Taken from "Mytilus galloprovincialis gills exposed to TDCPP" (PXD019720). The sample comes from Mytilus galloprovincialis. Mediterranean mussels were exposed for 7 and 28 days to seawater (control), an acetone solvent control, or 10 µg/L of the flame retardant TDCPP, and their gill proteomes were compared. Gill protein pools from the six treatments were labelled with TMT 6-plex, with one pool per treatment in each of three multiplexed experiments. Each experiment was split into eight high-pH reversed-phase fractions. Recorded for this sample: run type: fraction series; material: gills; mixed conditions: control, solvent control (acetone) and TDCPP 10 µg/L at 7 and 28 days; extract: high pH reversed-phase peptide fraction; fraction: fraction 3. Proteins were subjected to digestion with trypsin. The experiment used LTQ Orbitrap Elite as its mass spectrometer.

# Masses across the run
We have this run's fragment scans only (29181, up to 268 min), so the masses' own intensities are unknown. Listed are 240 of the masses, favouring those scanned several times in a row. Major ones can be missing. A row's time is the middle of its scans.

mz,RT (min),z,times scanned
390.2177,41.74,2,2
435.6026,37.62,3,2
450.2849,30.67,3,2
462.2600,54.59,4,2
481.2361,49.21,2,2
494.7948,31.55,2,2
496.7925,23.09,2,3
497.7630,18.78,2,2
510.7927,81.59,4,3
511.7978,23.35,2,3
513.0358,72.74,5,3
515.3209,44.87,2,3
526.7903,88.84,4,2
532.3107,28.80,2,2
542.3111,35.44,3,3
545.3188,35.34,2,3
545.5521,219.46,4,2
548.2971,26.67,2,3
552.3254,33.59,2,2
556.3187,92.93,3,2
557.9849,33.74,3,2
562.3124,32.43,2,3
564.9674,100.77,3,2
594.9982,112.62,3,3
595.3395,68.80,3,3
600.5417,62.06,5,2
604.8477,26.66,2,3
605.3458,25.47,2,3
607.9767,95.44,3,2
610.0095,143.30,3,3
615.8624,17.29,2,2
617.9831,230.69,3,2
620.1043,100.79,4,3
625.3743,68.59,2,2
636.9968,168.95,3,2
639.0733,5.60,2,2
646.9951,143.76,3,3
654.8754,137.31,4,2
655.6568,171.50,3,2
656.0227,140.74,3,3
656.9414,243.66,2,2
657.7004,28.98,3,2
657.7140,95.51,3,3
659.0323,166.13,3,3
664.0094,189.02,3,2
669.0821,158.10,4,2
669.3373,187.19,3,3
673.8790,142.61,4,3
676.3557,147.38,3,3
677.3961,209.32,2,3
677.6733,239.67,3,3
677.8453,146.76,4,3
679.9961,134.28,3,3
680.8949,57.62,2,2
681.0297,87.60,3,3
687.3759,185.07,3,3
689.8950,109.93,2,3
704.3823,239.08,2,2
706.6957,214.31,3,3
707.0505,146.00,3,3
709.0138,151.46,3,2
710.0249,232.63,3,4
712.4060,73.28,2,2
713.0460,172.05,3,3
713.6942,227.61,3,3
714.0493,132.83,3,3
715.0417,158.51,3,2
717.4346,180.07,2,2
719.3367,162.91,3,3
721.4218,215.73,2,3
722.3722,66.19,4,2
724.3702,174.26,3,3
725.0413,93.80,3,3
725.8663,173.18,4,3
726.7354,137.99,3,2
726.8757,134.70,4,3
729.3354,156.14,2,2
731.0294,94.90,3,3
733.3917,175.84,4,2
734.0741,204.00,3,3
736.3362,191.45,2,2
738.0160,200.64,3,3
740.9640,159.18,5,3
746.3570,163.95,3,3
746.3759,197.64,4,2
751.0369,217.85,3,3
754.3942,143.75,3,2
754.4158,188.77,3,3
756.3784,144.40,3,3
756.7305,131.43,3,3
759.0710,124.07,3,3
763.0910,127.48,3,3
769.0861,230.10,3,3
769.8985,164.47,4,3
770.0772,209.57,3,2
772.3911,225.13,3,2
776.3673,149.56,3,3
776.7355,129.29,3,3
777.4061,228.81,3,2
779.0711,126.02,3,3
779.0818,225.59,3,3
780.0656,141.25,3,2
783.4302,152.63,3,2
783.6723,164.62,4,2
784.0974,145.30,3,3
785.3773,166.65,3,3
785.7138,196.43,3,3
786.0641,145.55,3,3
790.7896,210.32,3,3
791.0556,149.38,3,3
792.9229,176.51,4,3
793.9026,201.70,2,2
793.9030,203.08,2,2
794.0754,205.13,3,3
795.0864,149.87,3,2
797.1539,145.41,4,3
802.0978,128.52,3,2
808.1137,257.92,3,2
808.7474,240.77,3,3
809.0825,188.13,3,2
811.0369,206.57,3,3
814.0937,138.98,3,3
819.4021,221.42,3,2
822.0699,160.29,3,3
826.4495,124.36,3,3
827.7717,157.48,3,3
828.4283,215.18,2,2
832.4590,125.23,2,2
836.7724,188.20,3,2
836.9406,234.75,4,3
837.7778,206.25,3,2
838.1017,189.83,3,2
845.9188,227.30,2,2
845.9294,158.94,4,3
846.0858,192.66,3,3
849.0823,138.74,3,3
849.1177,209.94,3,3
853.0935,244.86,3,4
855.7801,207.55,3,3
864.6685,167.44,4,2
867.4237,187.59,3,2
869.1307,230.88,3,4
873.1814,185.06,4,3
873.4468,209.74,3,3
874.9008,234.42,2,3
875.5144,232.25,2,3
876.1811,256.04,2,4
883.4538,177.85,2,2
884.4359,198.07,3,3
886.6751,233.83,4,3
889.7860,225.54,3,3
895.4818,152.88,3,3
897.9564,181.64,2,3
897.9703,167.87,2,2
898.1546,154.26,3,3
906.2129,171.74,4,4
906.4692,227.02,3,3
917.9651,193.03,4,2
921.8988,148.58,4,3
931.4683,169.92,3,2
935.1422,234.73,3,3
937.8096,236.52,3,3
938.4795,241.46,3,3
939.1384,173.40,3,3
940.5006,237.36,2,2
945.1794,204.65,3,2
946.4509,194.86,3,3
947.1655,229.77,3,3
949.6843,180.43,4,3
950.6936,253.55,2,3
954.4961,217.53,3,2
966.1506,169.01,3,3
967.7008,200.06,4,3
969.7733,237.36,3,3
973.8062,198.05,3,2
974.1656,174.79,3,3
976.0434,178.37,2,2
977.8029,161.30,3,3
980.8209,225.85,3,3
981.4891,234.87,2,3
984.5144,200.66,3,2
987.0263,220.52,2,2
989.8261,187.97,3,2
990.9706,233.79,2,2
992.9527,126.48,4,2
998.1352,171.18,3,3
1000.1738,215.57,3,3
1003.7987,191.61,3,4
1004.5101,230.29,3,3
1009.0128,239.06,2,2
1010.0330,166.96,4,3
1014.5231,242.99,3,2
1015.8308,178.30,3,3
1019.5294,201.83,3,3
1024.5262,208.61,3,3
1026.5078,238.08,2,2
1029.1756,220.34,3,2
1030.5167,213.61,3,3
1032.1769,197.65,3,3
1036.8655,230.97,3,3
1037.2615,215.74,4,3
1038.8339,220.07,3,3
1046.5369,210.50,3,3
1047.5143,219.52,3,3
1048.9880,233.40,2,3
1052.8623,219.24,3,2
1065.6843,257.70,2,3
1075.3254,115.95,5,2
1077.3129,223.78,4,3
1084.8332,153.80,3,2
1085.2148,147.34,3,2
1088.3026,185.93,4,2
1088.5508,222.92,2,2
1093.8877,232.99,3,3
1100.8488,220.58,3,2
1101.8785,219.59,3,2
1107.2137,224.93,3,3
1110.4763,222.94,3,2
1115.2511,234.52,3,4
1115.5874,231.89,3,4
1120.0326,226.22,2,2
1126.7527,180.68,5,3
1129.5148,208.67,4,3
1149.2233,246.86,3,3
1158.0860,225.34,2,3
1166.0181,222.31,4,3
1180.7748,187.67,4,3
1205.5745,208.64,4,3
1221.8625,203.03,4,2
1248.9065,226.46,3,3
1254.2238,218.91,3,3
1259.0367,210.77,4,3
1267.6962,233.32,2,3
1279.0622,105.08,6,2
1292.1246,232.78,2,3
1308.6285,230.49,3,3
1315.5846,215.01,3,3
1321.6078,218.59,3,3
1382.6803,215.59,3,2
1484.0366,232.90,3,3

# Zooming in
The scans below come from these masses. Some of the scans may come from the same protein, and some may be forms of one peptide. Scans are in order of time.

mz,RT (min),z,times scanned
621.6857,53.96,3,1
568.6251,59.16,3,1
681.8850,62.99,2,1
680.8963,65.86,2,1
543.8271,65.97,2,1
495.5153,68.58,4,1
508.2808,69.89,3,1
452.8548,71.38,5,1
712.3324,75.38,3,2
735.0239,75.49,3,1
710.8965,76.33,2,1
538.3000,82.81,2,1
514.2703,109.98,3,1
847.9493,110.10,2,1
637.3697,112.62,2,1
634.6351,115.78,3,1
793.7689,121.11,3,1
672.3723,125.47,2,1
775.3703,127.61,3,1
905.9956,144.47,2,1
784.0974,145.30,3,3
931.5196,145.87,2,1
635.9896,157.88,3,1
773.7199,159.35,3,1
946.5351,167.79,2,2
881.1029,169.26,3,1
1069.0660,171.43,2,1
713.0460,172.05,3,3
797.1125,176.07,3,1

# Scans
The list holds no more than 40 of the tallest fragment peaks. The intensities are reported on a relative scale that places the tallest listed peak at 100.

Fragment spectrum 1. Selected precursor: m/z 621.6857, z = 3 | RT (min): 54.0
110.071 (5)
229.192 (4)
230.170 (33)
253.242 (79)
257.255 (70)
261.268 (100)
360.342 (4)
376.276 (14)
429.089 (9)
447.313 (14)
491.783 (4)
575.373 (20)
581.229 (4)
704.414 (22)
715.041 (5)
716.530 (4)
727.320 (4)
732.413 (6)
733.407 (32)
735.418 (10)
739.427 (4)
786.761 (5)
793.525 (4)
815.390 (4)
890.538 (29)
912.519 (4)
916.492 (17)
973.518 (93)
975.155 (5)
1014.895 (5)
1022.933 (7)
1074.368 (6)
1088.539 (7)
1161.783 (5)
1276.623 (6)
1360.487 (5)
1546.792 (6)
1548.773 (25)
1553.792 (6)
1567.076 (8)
Candidate: [TMT6plex]-K[TMT6plex]STN[Deamidated]GPDEGAAK[TMT6plex], probability 0.99
Annotation:
* 230.17 = cleaved tag
* 376.28 = y1
* 447.31 = y2
* 575.37 = y4
* 704.41 = y5
* 890.54 = b4
* 916.49 = y7
* 973.52 = y8
* 1088.54 = y9
* 1276.62 = y11

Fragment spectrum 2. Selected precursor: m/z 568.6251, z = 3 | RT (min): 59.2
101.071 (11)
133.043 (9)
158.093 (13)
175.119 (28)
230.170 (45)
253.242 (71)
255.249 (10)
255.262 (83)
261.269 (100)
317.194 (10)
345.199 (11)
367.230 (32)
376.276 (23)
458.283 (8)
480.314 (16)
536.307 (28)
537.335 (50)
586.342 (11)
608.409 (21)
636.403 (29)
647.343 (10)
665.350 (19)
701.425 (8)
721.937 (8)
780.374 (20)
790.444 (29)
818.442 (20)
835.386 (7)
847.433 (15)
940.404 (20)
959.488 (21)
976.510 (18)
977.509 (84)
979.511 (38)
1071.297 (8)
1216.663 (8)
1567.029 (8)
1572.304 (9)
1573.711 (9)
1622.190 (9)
Candidate: [TMT6plex]-HLGVQC[Carbamidomethyl]DEC[Carbamidomethyl]K[TMT6plex], probability 0.99
Annotation:
* 101.07 = imm. Q
* 133.04 = imm. C(cam)
* 230.17 = cleaved tag
* 367.23 = b1
* 376.28 = y1
* 480.31 = b2
* 536.31 = y2
* 537.34 = b3
* 608.41 = a4
* 636.40 = b4
* 647.34 = y3-H2O
* 665.35 = y3
* 780.37 = y4
* 940.40 = y5

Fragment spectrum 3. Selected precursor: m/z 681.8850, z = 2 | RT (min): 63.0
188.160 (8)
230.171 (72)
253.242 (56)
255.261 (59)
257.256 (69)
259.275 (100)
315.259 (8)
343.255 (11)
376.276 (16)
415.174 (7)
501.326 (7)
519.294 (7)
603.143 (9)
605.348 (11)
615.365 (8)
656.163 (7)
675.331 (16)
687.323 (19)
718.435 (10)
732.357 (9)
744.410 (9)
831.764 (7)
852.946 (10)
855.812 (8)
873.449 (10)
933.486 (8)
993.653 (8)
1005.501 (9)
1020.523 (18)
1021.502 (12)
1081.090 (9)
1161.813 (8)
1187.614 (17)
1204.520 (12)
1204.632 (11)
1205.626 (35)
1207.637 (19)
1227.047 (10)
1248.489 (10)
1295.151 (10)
Candidate: [TMT6plex]-LSANEENK[TMT6plex], probability 0.90
Annotation:
* 230.17 = cleaved tag
* 315.26 = a1
* 343.26 = b1
* 376.28 = y1
* 501.33 = b3
* 615.37 = b4
* 744.41 = b5
* 873.45 = b6
* 933.49 = y6
* 1020.52 = y7

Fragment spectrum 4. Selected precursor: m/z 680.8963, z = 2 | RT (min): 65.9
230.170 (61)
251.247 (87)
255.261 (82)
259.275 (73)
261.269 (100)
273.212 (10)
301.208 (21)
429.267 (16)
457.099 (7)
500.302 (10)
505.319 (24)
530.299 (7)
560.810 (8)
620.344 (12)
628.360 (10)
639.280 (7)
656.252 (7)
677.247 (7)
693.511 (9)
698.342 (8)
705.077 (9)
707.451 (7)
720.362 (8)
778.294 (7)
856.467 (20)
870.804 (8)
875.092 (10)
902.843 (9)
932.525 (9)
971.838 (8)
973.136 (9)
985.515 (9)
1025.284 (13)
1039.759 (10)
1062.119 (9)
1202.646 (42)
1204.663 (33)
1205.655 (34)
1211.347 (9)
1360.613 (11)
Candidate: [TMT6plex]-AQAQLDEK[TMT6plex], probability 0.99
Annotation:
* 230.17 = cleaved tag
* 273.21 = a1
* 301.21 = b1
* 429.27 = b2
* 500.30 = b3
* 505.32 = y2
* 620.34 = y3
* 628.36 = b4
* 856.47 = b6
* 932.53 = y6
* 985.52 = b7

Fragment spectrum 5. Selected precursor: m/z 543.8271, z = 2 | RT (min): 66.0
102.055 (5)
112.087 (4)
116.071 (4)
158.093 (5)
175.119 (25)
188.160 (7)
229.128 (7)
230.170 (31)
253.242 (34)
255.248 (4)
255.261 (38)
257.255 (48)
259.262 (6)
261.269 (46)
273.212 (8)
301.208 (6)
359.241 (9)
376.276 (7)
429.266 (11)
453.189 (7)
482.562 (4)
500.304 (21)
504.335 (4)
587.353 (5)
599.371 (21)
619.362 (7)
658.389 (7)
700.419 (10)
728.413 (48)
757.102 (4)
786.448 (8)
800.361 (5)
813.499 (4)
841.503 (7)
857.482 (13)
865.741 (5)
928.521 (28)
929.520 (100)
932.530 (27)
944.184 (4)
Candidate: [TMT6plex]-AQVAEAIR, probability 0.50 or [TMT6plex]-AQAVEAIR, probability 0.10
The peaks leave doubt about the order of one residue pair.
Annotation under the best match:
* 102.06 = imm. E
* 112.09 = imm. R-NH3
* 158.09 = y1-NH3
* 175.12 = y1
* 230.17 = cleaved tag
* 273.21 = a1
* 301.21 = b1
* 359.24 = y3
* 429.27 = b2
* 599.37 = b4
* 658.39 = y6
* 700.42 = a5
* 728.41 = b5
* 786.45 = y7

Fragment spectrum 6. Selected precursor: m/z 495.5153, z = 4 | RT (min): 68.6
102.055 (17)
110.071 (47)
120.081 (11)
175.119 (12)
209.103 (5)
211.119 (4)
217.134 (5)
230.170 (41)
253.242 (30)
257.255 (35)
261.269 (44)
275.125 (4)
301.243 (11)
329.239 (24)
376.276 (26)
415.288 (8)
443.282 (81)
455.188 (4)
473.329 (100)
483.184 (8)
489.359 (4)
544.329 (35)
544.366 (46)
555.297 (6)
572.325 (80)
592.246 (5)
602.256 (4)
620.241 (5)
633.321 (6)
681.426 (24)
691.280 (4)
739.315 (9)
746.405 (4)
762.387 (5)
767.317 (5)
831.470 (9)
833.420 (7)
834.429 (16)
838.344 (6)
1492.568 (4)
Candidate: [TMT6plex]-VNEPFDETHHAPK[TMT6plex], probability 0.99
Annotation:
* 102.06 = imm. E
* 110.07 = imm. H
* 120.08 = imm. F
* 209.10 = int HA
* 230.17 = cleaved tag
* 275.13 = int HH
* 301.24 = a1
* 329.24 = b1
* 376.28 = y1
* 415.29 = a2
* 443.28 = b2
* 473.33 = y2
* 483.18 = int DETH
* 544.33 = a3
* 544.37 = y3
* 555.30 = b3-NH3
* 572.33 = b3
* 681.43 = y4

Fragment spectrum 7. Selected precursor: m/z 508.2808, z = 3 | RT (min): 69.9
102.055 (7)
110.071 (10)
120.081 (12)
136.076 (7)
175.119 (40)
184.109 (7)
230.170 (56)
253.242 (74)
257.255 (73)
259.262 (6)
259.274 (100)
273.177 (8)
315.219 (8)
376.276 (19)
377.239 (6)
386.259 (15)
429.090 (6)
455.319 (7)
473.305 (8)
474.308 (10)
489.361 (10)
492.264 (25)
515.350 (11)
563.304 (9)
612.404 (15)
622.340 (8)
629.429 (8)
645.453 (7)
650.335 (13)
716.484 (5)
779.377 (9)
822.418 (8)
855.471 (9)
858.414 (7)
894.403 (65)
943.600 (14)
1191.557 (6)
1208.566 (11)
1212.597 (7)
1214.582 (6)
Candidate: [TMT6plex]-FDASEDPK[TMT6plex]R, probability 0.99
Annotation:
* 102.06 = imm. E
* 120.08 = imm. F
* 175.12 = y1
* 230.17 = cleaved tag
* 315.22 = y3^2+
* 377.24 = b1
* 492.26 = b2
* 515.35 = y2-NH3
* 563.30 = b3
* 612.40 = y3-NH3
* 622.34 = a4
* 629.43 = y3
* 650.34 = b4
* 779.38 = b5
* 894.40 = b6

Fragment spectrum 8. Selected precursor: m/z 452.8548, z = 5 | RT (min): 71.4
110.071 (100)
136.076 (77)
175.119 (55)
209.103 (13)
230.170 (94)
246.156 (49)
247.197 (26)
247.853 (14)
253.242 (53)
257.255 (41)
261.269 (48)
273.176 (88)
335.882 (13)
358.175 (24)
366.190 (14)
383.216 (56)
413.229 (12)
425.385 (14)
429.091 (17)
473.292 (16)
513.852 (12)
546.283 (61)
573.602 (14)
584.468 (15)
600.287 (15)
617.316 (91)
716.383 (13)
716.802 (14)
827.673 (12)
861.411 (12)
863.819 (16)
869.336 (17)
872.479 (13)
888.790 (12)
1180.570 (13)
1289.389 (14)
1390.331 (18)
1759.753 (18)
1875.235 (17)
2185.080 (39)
Candidate: [TMT6plex]-EREIDK[TMT6plex]DTVVAYHAR, probability 0.99
Annotation:
* 110.07 = imm. H
* 136.08 = imm. Y
* 175.12 = y1
* 209.10 = int HA
* 230.17 = cleaved tag
* 246.16 = y2
* 366.19 = y3-NH3
* 383.22 = y3
* 473.29 = int DK[TMT6plex]
* 546.28 = y4
* 600.29 = y5-NH3
* 617.32 = y5
* 716.38 = y6

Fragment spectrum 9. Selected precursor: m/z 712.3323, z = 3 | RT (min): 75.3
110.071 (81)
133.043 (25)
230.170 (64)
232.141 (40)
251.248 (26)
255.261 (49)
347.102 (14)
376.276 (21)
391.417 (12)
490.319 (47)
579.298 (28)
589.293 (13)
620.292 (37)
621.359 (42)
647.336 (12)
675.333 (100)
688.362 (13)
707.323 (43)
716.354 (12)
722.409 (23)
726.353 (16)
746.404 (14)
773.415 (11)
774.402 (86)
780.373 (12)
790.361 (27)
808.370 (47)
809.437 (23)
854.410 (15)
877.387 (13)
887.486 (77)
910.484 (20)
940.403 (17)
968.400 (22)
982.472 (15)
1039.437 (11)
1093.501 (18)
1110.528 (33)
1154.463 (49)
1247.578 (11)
Candidate: [TMT6plex]-TC[Carbamidomethyl]ESTC[Carbamidomethyl]ADATSTMNK[TMT6plex], probability 0.75
Annotation:
* 133.04 = imm. C(cam)
* 230.17 = cleaved tag
* 347.10 = int C[Carbamidomethyl]AD
* 376.28 = y1
* 490.32 = y2
* 620.29 = b3
* 621.36 = y3
* 707.32 = b4
* 722.41 = y4
* 780.37 = a5
* 790.36 = b5-H2O
* 808.37 = b5
* 809.44 = y5
* 910.48 = y6
* 940.40 = a6
* 968.40 = b6
* 1039.44 = b7
* 1154.46 = b8

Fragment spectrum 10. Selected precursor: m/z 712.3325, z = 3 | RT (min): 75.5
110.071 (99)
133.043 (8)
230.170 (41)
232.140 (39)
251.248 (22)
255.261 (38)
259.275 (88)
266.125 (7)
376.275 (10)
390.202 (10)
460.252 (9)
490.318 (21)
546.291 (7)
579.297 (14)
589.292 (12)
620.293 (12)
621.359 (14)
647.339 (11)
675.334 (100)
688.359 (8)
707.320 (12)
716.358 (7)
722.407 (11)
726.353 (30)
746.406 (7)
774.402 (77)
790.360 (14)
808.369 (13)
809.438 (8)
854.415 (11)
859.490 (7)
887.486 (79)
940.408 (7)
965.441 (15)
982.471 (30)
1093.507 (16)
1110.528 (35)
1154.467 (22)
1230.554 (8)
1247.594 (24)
Candidate: [TMT6plex]-TC[Carbamidomethyl]ESTC[Carbamidomethyl]ADATSTMNK[TMT6plex], probability 0.40
Annotation:
* 133.04 = imm. C(cam)
* 230.17 = cleaved tag
* 376.28 = y1
* 490.32 = y2
* 620.29 = b3
* 621.36 = y3
* 707.32 = b4
* 722.41 = y4
* 790.36 = b5-H2O
* 808.37 = b5
* 809.44 = y5
* 1154.47 = b8

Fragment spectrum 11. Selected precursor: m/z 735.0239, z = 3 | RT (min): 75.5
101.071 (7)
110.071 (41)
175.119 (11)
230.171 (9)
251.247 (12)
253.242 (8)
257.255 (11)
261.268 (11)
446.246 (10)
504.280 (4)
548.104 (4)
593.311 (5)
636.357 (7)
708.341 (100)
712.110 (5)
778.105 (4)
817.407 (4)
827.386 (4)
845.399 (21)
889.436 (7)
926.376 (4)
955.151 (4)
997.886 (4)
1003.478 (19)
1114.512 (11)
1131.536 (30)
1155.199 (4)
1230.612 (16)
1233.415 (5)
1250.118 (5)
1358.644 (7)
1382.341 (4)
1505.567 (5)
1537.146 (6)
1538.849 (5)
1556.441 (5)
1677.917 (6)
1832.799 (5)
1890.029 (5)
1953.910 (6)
Candidate: [TMT6plex]-SEFDHQVQNEQQSELR, probability 0.99
Annotation:
* 101.07 = imm. Q
* 110.07 = imm. H
* 175.12 = y1
* 230.17 = cleaved tag
* 446.25 = b2
* 504.28 = y4
* 593.31 = b3
* 708.34 = b4
* 817.41 = a5
* 827.39 = b5-H2O
* 845.40 = b5
* 889.44 = y7
* 1003.48 = y8
* 1114.51 = y9-NH3
* 1131.54 = y9
* 1230.61 = y10

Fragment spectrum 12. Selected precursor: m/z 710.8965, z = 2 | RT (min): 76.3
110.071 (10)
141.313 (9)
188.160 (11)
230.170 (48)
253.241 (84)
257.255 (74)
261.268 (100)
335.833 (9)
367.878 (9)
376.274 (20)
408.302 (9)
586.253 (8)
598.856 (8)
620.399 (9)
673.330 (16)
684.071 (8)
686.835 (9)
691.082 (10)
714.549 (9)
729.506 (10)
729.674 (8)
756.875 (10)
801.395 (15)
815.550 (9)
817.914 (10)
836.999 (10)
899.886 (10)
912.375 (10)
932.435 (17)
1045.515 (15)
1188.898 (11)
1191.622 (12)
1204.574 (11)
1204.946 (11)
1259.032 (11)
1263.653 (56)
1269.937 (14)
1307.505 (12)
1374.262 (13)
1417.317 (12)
Candidate: [TMT6plex]-AENEQMIK[TMT6plex], probability 0.30 or [TMT6plex]-AENEQMLK[TMT6plex], probability 0.30
The I/L forms fit the peaks equally well.
Annotation under the best match:
* 230.17 = cleaved tag
* 376.27 = y1
* 620.40 = y3
* 673.33 = b4
* 801.40 = b5
* 932.44 = b6
* 1045.52 = b7

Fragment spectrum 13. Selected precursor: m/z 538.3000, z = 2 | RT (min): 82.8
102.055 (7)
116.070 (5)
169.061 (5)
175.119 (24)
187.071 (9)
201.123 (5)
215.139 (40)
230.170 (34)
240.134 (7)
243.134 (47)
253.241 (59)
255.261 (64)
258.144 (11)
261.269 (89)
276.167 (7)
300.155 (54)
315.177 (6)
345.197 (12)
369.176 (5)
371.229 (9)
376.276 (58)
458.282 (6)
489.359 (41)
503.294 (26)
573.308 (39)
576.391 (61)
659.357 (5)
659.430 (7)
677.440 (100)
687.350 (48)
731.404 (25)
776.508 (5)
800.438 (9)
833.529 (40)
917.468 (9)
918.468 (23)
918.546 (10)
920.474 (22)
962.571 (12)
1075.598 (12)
Candidate: [TMT6plex]-DLDNLTR, probability 0.99
Annotation:
* 175.12 = y1
* 230.17 = cleaved tag
* 276.17 = y2
* 345.20 = b1
* 458.28 = b2
* 503.29 = y4
* 573.31 = b3
* 659.36 = a4
* 687.35 = b4
* 731.40 = y6
* 800.44 = b5
* 1075.60 = parent

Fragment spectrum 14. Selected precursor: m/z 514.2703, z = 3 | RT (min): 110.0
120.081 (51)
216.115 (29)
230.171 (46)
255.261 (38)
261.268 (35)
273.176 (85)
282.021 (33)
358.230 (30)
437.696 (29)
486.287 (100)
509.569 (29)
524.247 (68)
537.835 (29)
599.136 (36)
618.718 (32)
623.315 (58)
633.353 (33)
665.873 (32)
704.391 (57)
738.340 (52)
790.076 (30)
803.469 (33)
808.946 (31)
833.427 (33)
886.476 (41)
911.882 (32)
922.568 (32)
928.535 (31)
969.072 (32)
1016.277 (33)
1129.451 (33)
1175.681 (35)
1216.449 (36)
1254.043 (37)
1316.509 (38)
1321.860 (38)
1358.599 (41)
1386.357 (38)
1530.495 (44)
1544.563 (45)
Candidate: [TMT6plex]-QQFAVDVGYER, probability 0.99
Annotation:
* 120.08 = imm. F
* 230.17 = cleaved tag
* 358.23 = b1
* 486.29 = b2
* 524.25 = y4
* 623.32 = y5
* 633.35 = b3
* 704.39 = b4
* 738.34 = y6
* 803.47 = b5

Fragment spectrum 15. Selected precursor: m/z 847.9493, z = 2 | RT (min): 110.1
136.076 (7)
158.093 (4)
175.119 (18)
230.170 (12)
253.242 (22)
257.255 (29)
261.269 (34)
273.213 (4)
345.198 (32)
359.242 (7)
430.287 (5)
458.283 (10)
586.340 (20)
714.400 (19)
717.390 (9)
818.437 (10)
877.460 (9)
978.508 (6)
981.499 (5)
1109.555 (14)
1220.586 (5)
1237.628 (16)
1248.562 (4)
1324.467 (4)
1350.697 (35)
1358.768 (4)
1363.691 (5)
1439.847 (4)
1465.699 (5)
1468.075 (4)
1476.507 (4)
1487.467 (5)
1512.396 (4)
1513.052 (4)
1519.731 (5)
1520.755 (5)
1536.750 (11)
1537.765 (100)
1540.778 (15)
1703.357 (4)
Candidate: [TMT6plex]-DIQQYTGATEAIR, probability 0.99
Annotation:
* 136.08 = imm. Y
* 158.09 = y1-NH3
* 175.12 = y1
* 230.17 = cleaved tag
* 345.20 = b1
* 359.24 = y3
* 430.29 = a2
* 458.28 = b2
* 586.34 = b3
* 714.40 = b4
* 717.39 = y7
* 818.44 = y8
* 877.46 = b5
* 978.51 = b6
* 981.50 = y9
* 1109.56 = y10
* 1220.59 = y11-NH3
* 1237.63 = y11
* 1350.70 = y12

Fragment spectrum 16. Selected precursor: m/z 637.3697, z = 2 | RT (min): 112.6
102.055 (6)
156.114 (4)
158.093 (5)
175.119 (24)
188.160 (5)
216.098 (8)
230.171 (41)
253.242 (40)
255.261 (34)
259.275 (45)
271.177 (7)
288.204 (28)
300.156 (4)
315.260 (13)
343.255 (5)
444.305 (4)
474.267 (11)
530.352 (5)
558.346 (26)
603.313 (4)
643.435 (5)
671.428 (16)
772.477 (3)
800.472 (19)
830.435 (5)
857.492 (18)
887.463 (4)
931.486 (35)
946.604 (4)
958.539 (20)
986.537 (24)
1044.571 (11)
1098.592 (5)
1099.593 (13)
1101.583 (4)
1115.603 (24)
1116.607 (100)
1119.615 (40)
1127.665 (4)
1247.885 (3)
Candidate: [TMT6plex]-ITNLEGEIR, probability 0.99
Annotation:
* 102.06 = imm. E
* 158.09 = y1-NH3
* 175.12 = y1
* 230.17 = cleaved tag
* 271.18 = y2-NH3
* 288.20 = y2
* 300.16 = int LEG
* 315.26 = a1
* 343.26 = b1
* 444.31 = b2
* 474.27 = y4
* 530.35 = a3
* 558.35 = b3
* 603.31 = y5
* 643.44 = a4
* 671.43 = b4
* 772.48 = a5
* 800.47 = b5
* 830.44 = y7
* 857.49 = b6
* 931.49 = y8
* 958.54 = a7
* 986.54 = b7

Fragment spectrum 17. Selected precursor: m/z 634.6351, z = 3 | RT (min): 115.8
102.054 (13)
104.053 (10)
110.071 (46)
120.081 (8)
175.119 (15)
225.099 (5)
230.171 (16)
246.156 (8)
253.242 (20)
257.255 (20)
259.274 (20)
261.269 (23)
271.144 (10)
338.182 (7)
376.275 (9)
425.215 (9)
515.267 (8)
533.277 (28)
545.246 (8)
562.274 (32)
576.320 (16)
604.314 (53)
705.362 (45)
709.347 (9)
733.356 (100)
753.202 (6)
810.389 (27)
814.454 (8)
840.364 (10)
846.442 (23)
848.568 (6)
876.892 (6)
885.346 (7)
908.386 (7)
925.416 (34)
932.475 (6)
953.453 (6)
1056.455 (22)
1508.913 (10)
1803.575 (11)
Candidate: [TMT6plex]-ESSAEIMDTFHSYR, probability 0.99
Annotation:
* 102.05 = imm. E
* 104.05 = imm. M
* 110.07 = imm. H
* 120.08 = imm. F
* 175.12 = y1
* 225.10 = int HS
* 230.17 = cleaved tag
* 338.18 = y2
* 425.22 = y3
* 515.27 = b3-H2O
* 533.28 = b3
* 545.25 = y4-NH3
* 562.27 = y4
* 576.32 = a4
* 604.31 = b4
* 705.36 = a5
* 709.35 = y5
* 733.36 = b5
* 810.39 = y6
* 846.44 = b6
* 908.39 = y7-NH3
* 925.42 = y7
* 1056.46 = y8

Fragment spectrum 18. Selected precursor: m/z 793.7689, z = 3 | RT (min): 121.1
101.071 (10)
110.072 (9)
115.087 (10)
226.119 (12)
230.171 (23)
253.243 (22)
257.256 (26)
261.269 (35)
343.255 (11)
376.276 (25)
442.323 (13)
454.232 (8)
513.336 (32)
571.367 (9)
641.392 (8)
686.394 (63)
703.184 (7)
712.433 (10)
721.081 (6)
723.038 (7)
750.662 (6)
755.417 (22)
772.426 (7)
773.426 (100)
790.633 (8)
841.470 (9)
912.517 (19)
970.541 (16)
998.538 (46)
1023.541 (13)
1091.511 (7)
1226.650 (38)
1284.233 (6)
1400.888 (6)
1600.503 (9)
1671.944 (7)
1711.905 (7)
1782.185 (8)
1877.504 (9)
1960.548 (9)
Candidate: [TMT6plex]-IVEDSPQIDLQAEAQHK[TMT6plex], probability 0.99
Annotation:
* 101.07 = imm. Q
* 110.07 = imm. H
* 226.12 = int PQ
* 230.17 = cleaved tag
* 343.26 = b1
* 376.28 = y1
* 442.32 = b2
* 454.23 = int PQID
* 513.34 = y2
* 571.37 = b3
* 641.39 = y3
* 686.39 = b4
* 712.43 = y4
* 755.42 = y11^2+
* 773.43 = b5
* 841.47 = y5
* 912.52 = y6
* 970.54 = a7
* 998.54 = b7
* 1023.54 = y7-NH3
* 1226.65 = b9

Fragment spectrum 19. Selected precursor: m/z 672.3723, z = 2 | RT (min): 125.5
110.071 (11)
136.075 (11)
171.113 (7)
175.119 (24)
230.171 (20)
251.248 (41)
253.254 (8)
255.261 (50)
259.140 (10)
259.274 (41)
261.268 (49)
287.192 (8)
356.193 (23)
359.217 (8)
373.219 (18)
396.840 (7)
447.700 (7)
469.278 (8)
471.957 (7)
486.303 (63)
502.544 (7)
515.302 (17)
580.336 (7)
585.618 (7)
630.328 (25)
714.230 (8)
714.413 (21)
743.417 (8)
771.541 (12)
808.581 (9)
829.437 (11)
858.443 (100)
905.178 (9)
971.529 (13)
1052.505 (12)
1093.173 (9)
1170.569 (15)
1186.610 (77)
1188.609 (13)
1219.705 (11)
Candidate: [TMT6plex]-GIDDLDLPTR, probability 0.99
Annotation:
* 175.12 = y1
* 230.17 = cleaved tag
* 259.14 = y2-NH3
* 287.19 = b1
* 356.19 = y3-NH3
* 373.22 = y3
* 469.28 = y4-NH3
* 486.30 = y4
* 515.30 = b3
* 630.33 = b4
* 714.41 = y6
* 743.42 = b5
* 829.44 = y7
* 858.44 = b6
* 971.53 = b7

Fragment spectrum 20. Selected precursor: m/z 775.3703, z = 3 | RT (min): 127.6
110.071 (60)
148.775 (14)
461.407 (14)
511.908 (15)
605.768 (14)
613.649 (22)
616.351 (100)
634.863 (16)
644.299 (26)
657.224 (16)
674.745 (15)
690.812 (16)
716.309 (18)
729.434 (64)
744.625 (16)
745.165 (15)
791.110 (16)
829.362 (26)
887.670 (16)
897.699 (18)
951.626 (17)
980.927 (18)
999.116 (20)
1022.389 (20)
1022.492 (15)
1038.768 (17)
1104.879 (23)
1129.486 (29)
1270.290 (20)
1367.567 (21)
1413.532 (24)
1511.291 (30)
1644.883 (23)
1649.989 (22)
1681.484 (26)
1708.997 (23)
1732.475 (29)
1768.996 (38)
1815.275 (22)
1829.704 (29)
Candidate: [TMT6plex]-GSLEIHEEAWNAYPYC[Carbamidomethyl]R, probability 0.90
Annotation:
* 110.07 = imm. H
* 616.35 = b4
* 729.43 = b5
* 829.36 = y6
* 1129.49 = y8

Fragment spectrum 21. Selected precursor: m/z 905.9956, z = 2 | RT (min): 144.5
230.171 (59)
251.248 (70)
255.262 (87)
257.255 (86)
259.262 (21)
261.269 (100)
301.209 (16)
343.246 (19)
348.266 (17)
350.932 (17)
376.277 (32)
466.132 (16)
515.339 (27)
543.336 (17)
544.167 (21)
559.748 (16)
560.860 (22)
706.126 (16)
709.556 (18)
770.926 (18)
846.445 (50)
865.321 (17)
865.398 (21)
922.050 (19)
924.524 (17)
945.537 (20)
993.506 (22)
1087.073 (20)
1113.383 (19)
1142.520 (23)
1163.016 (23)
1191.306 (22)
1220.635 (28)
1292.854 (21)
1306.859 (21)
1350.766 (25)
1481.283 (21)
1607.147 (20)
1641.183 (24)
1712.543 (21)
Candidate: [TMT6plex]-ALETSDFEEAIK[TMT6plex], probability 0.90
Annotation:
* 230.17 = cleaved tag
* 301.21 = b1
* 376.28 = y1
* 515.34 = a3
* 543.34 = b3
* 846.45 = b6
* 993.51 = b7

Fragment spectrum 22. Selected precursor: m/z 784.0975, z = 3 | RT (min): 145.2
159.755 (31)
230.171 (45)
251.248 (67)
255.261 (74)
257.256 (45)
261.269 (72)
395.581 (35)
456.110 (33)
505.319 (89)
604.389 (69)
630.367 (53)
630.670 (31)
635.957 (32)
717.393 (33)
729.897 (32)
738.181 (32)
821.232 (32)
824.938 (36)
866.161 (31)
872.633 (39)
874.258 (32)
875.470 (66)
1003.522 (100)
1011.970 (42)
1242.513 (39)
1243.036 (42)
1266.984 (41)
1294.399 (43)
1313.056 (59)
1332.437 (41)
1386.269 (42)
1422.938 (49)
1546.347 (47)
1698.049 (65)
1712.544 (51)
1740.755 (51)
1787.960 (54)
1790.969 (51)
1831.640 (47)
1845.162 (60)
Candidate: [TMT6plex]-VEATSGTQVTDVTDIVEK[TMT6plex], probability 0.90
Annotation:
* 230.17 = cleaved tag
* 505.32 = y2
* 604.39 = y3
* 630.37 = b4
* 717.39 = b5
* 729.90 = y11-NH3^2+
* 875.47 = b7
* 1003.52 = b8

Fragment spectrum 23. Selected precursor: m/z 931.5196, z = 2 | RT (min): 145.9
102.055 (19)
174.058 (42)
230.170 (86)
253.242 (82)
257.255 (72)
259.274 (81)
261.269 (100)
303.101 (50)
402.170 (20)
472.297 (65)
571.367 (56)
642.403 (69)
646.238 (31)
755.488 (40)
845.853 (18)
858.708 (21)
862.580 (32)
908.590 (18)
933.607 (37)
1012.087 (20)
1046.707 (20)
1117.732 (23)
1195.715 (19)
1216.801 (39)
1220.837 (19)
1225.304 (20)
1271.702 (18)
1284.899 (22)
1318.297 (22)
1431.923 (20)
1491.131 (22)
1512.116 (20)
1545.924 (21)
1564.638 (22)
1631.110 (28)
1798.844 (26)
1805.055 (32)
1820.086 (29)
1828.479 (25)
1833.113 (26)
Candidate: [Acetyl]-MEVDEVALAEK[TMT6plex]K[TMT6plex], probability 0.99
Annotation:
* 102.06 = imm. E
* 174.06 = b1
* 230.17 = cleaved tag
* 303.10 = b2
* 402.17 = b3
* 646.24 = b5
* 862.58 = y3
* 933.61 = y4
* 1046.71 = y5
* 1117.73 = y6
* 1216.80 = y7

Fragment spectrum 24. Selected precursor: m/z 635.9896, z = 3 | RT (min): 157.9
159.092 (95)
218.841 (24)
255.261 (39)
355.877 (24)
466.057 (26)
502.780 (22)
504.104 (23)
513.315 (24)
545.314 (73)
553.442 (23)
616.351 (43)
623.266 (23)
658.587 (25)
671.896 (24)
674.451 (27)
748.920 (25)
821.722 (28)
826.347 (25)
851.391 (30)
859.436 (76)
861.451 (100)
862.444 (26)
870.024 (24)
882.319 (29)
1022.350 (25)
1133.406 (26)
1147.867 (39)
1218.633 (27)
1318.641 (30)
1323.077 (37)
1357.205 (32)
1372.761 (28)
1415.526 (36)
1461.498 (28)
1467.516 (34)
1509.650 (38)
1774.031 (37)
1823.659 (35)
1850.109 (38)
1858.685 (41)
Candidate: [TMT6plex]-SVEAQDWPEFEIAR, probability 0.90
Annotation:
* 159.09 = imm. W
* 545.31 = b3
* 616.35 = b4
* 859.44 = b6
* 861.45 = y7

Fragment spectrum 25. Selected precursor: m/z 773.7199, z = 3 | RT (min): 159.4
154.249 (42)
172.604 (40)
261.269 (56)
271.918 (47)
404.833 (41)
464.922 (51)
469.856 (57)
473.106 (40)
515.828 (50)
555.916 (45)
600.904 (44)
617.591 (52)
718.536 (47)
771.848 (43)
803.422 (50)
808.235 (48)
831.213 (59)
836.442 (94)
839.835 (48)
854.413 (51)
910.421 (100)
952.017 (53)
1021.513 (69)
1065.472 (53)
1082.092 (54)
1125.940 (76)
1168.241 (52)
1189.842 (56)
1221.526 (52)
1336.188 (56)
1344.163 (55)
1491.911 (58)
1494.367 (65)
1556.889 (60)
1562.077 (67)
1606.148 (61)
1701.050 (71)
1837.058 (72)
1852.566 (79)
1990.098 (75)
Candidate: [TMT6plex]-AYGVSEANIFQTDNLYER, probability 0.55
Annotation:
* 836.44 = b6
* 910.42 = y7
* 1021.51 = b8

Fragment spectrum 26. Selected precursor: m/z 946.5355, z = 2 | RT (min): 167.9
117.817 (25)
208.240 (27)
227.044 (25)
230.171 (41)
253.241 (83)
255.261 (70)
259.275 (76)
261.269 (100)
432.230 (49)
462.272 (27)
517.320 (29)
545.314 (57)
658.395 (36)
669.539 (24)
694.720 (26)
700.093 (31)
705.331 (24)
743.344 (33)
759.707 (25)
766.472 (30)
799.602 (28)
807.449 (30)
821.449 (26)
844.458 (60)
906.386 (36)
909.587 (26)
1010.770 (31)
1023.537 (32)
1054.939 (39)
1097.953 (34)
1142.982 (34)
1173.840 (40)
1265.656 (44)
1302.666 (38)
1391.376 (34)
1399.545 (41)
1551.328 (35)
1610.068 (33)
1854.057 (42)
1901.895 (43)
Candidate: [TMT6plex]-SDLLADETLDTK[TMT6plex]L, probability 0.90
Annotation:
* 230.17 = cleaved tag
* 432.23 = b2
* 517.32 = a3
* 545.31 = b3
* 658.40 = b4
* 844.46 = b6
* 1302.67 = b10

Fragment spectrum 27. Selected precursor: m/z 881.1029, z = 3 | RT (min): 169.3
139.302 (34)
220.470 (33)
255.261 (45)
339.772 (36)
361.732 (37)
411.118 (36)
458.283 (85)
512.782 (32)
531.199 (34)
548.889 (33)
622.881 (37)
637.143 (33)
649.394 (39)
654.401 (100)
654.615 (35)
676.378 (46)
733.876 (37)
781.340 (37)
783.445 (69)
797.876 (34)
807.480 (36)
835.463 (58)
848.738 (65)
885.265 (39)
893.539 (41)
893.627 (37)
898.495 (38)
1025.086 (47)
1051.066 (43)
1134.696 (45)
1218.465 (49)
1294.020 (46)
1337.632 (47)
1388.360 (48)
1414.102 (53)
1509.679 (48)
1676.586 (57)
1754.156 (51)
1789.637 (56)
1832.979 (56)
Candidate: [TMT6plex]-DLPVENTTDC[Carbamidomethyl]LSTMADIC[Carbamidomethyl]K[TMT6plex], probability 0.90
Annotation:
* 458.28 = b2
* 649.39 = y3
* 654.40 = b4
* 783.45 = b5
* 835.46 = y5

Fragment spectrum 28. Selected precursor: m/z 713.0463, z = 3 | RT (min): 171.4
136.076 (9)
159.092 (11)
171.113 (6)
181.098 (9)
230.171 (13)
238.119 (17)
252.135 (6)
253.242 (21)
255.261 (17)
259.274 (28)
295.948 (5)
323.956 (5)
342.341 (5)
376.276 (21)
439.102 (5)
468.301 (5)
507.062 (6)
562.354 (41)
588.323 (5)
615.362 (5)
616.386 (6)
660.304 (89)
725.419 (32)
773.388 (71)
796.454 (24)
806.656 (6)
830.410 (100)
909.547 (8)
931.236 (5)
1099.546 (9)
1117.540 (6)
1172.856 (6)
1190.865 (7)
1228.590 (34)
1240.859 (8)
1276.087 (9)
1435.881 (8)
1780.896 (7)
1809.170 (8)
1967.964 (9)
Candidate: [TMT6plex]-EADDIGPTAELAYWK[TMT6plex], probability 0.99
Annotation:
* 136.08 = imm. Y
* 159.09 = imm. W
* 171.11 = int IG
* 230.17 = cleaved tag
* 376.28 = y1
* 562.35 = y2
* 660.30 = b4
* 725.42 = y3
* 773.39 = b5
* 796.45 = y4
* 830.41 = b6
* 909.55 = y5
* 1099.55 = b9
* 1228.59 = b10

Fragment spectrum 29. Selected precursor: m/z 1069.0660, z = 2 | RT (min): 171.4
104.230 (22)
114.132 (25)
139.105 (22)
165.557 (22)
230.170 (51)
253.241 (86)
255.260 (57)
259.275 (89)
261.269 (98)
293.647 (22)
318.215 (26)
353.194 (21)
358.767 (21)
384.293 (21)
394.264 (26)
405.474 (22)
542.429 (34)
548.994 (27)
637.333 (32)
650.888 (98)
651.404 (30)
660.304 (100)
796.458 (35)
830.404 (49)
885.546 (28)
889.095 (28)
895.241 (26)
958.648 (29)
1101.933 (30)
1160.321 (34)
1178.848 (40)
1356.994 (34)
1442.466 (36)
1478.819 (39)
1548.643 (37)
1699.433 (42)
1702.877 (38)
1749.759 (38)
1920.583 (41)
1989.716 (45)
Same neutral mass as scan 28, at another charge and at about the same time. The peaks in common include that scan's b4, b6 and y4.
Candidate: [TMT6plex]-EADDIGPTAELAYWK[TMT6plex], probability 0.60
Annotation:
* 230.17 = cleaved tag
* 660.30 = b4
* 796.46 = y4
* 830.40 = b6

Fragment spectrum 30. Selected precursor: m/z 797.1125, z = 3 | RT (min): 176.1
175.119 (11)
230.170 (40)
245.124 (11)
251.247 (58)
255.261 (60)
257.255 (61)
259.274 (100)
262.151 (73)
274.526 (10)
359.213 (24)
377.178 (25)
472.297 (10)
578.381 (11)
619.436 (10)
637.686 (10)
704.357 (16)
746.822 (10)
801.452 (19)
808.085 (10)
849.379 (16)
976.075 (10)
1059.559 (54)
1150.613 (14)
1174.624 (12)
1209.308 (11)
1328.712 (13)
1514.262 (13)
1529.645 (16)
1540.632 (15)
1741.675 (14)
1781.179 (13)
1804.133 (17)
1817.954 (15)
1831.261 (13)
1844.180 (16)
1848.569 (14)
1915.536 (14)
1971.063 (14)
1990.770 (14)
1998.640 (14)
Candidate: [TMT6plex]-EITVEK[TMT6plex]GDILEVLDDSR, probability 0.99
Annotation:
* 175.12 = y1
* 230.17 = cleaved tag
* 245.12 = y2-NH3
* 262.15 = y2
* 359.21 = b1
* 377.18 = y3
* 472.30 = b2
* 704.36 = y6
* 801.45 = b5
* 1059.56 = y9

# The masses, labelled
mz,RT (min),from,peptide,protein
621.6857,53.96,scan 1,[TMT6plex]-K[TMT6plex]STN[Deamidated]GPDEGAAK[TMT6plex],Chromobox protein 1 (A0A8B6FQN7)
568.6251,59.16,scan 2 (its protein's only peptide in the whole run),[TMT6plex]-HLGVQC[Carbamidomethyl]DEC[Carbamidomethyl]K[TMT6plex],RING-type E3 ubiquitin transferase (A0A8B6ES16) (rests on one peptide)
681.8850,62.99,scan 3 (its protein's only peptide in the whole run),[TMT6plex]-LSANEENK[TMT6plex],Choline dehydrogenase (A0A8B6FLW8) (rests on one peptide)
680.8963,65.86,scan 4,[TMT6plex]-AQAQLDEK[TMT6plex],"Dynein heavy chain, axonemal (A0A8B6FT09)"
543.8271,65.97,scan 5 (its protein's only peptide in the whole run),[TMT6plex]-AQVAEAIR (uncertain),"B box-type domain-containing protein (A0A8B6HIN8), if the peptide is right (rests on one peptide)"
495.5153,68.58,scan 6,[TMT6plex]-VNEPFDETHHAPK[TMT6plex],Phosphatidylinositol transfer protein N-terminal domain-containing protein (A0A8B6HP84)
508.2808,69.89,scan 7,[TMT6plex]-FDASEDPK[TMT6plex]R,Uncharacterized protein (A0A8B6FGP2)
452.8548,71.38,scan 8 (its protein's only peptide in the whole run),[TMT6plex]-EREIDK[TMT6plex]DTVVAYHAR,Uncharacterized protein (A0A8B6HA86) (rests on one peptide)
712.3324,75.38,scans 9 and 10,[TMT6plex]-TC[Carbamidomethyl]ESTC[Carbamidomethyl]ADATSTMNK[TMT6plex] (uncertain),-
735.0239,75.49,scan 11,[TMT6plex]-SEFDHQVQNEQQSELR,LTD domain-containing protein (A0A8B6BU95)
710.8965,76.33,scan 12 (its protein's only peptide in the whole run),[TMT6plex]-AENEQMIK[TMT6plex] (only a guess),"Uncharacterized protein (A0A8B6GQ25), if the peptide is right (rests on one peptide)"
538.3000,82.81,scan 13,[TMT6plex]-DLDNLTR,LTD domain-containing protein (A0A8B6BU95)
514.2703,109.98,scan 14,[TMT6plex]-QQFAVDVGYER,Actin-related protein 3 (A0A8B6HDJ4)
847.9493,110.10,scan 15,[TMT6plex]-DIQQYTGATEAIR,CYRIA/CYRIB Rac1 binding domain-containing protein (A0A8B6FTK4)
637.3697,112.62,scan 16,[TMT6plex]-ITNLEGEIR,LTD domain-containing protein (A0A8B6BU95)
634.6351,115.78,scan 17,[TMT6plex]-ESSAEIMDTFHSYR,Uncharacterized protein (A0A8B6FGP2)
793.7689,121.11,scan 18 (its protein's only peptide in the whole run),[TMT6plex]-IVEDSPQIDLQAEAQHK[TMT6plex],DNA-directed RNA polymerase subunit beta (A0A8B6GVB7) (rests on one peptide)
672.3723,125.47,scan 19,[TMT6plex]-GIDDLDLPTR,Uncharacterized protein (A0A8B6FGP2)
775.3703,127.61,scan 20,[TMT6plex]-GSLEIHEEAWNAYPYC[Carbamidomethyl]R,Phosphatidylinositol transfer protein N-terminal domain-containing protein (A0A8B6HP84)
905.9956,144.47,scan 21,[TMT6plex]-ALETSDFEEAIK[TMT6plex],Stress-induced-phosphoprotein 1 (A0A8B6HJH3)
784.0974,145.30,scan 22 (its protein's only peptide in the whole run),[TMT6plex]-VEATSGTQVTDVTDIVEK[TMT6plex],CD109 antigen (A0A8B6BTN2) (rests on one peptide)
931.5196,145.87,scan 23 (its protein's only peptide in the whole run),[Acetyl]-MEVDEVALAEK[TMT6plex]K[TMT6plex],40S ribosomal protein S15 (A0A8B6H0Q4) (rests on one peptide)
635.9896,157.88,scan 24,[TMT6plex]-SVEAQDWPEFEIAR,"3'(2'),5'-bisphosphate nucleotidase 1 (A0A8B6HIA5)"
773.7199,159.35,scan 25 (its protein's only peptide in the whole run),[TMT6plex]-AYGVSEANIFQTDNLYER (uncertain),"Transgelin (A0A8B6CXP9), if the peptide is right (rests on one peptide)"
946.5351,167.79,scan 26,[TMT6plex]-SDLLADETLDTK[TMT6plex]L,"3'(2'),5'-bisphosphate nucleotidase 1 (A0A8B6HIA5)"
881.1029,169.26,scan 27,[TMT6plex]-DLPVENTTDC[Carbamidomethyl]LSTMADIC[Carbamidomethyl]K[TMT6plex],CYRIA/CYRIB Rac1 binding domain-containing protein (A0A8B6FTK4)
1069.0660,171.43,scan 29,[TMT6plex]-EADDIGPTAELAYWK[TMT6plex] (uncertain),"Dynein heavy chain, axonemal (A0A8B6FT09), if the peptide is right"
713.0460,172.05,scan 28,[TMT6plex]-EADDIGPTAELAYWK[TMT6plex],"Dynein heavy chain, axonemal (A0A8B6FT09)"
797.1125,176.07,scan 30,[TMT6plex]-EITVEK[TMT6plex]GDILEVLDDSR,Epidermal growth factor receptor kinase substrate 8 (A0A8B6GL66)

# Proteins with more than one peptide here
- Scans 4 and 28: 2 peptides of Dynein heavy chain, axonemal (MGAL_10B085544, A0A8B6FT09). These scans cover residues 337-351 and 3456-3463 of its 4635 residues. Scan 29 may belong here too.
- Scans 6 and 20: 2 peptides of Phosphatidylinositol transfer protein N-terminal domain-containing protein (MGAL_10B017931, A0A8B6HP84). These scans cover residues 32-44 and 81-97 of its 270 residues.
- Scans 7, 17 and 19: 3 peptides of Uncharacterized protein (MGAL_10B020840, A0A8B6FGP2). These scans cover residues 103-111 and 461-484 of its 820 residues.
- Scans 11, 13 and 16: 3 peptides of LTD domain-containing protein (MGAL_10B025541, A0A8B6BU95). These scans cover residues 160-166, 196-211 and 303-311 of its 881 residues.
- Scans 15 and 27: 2 peptides of CYRIA/CYRIB Rac1 binding domain-containing protein (MGAL_10B050588, A0A8B6FTK4). These scans cover residues 53-65 and 215-233 of its 327 residues.
- Scans 24 and 26: 2 peptides of 3'(2'),5'-bisphosphate nucleotidase 1 (MGAL_10B044150, A0A8B6HIA5). These scans cover residues 198-211 and 242-254 of its 254 residues.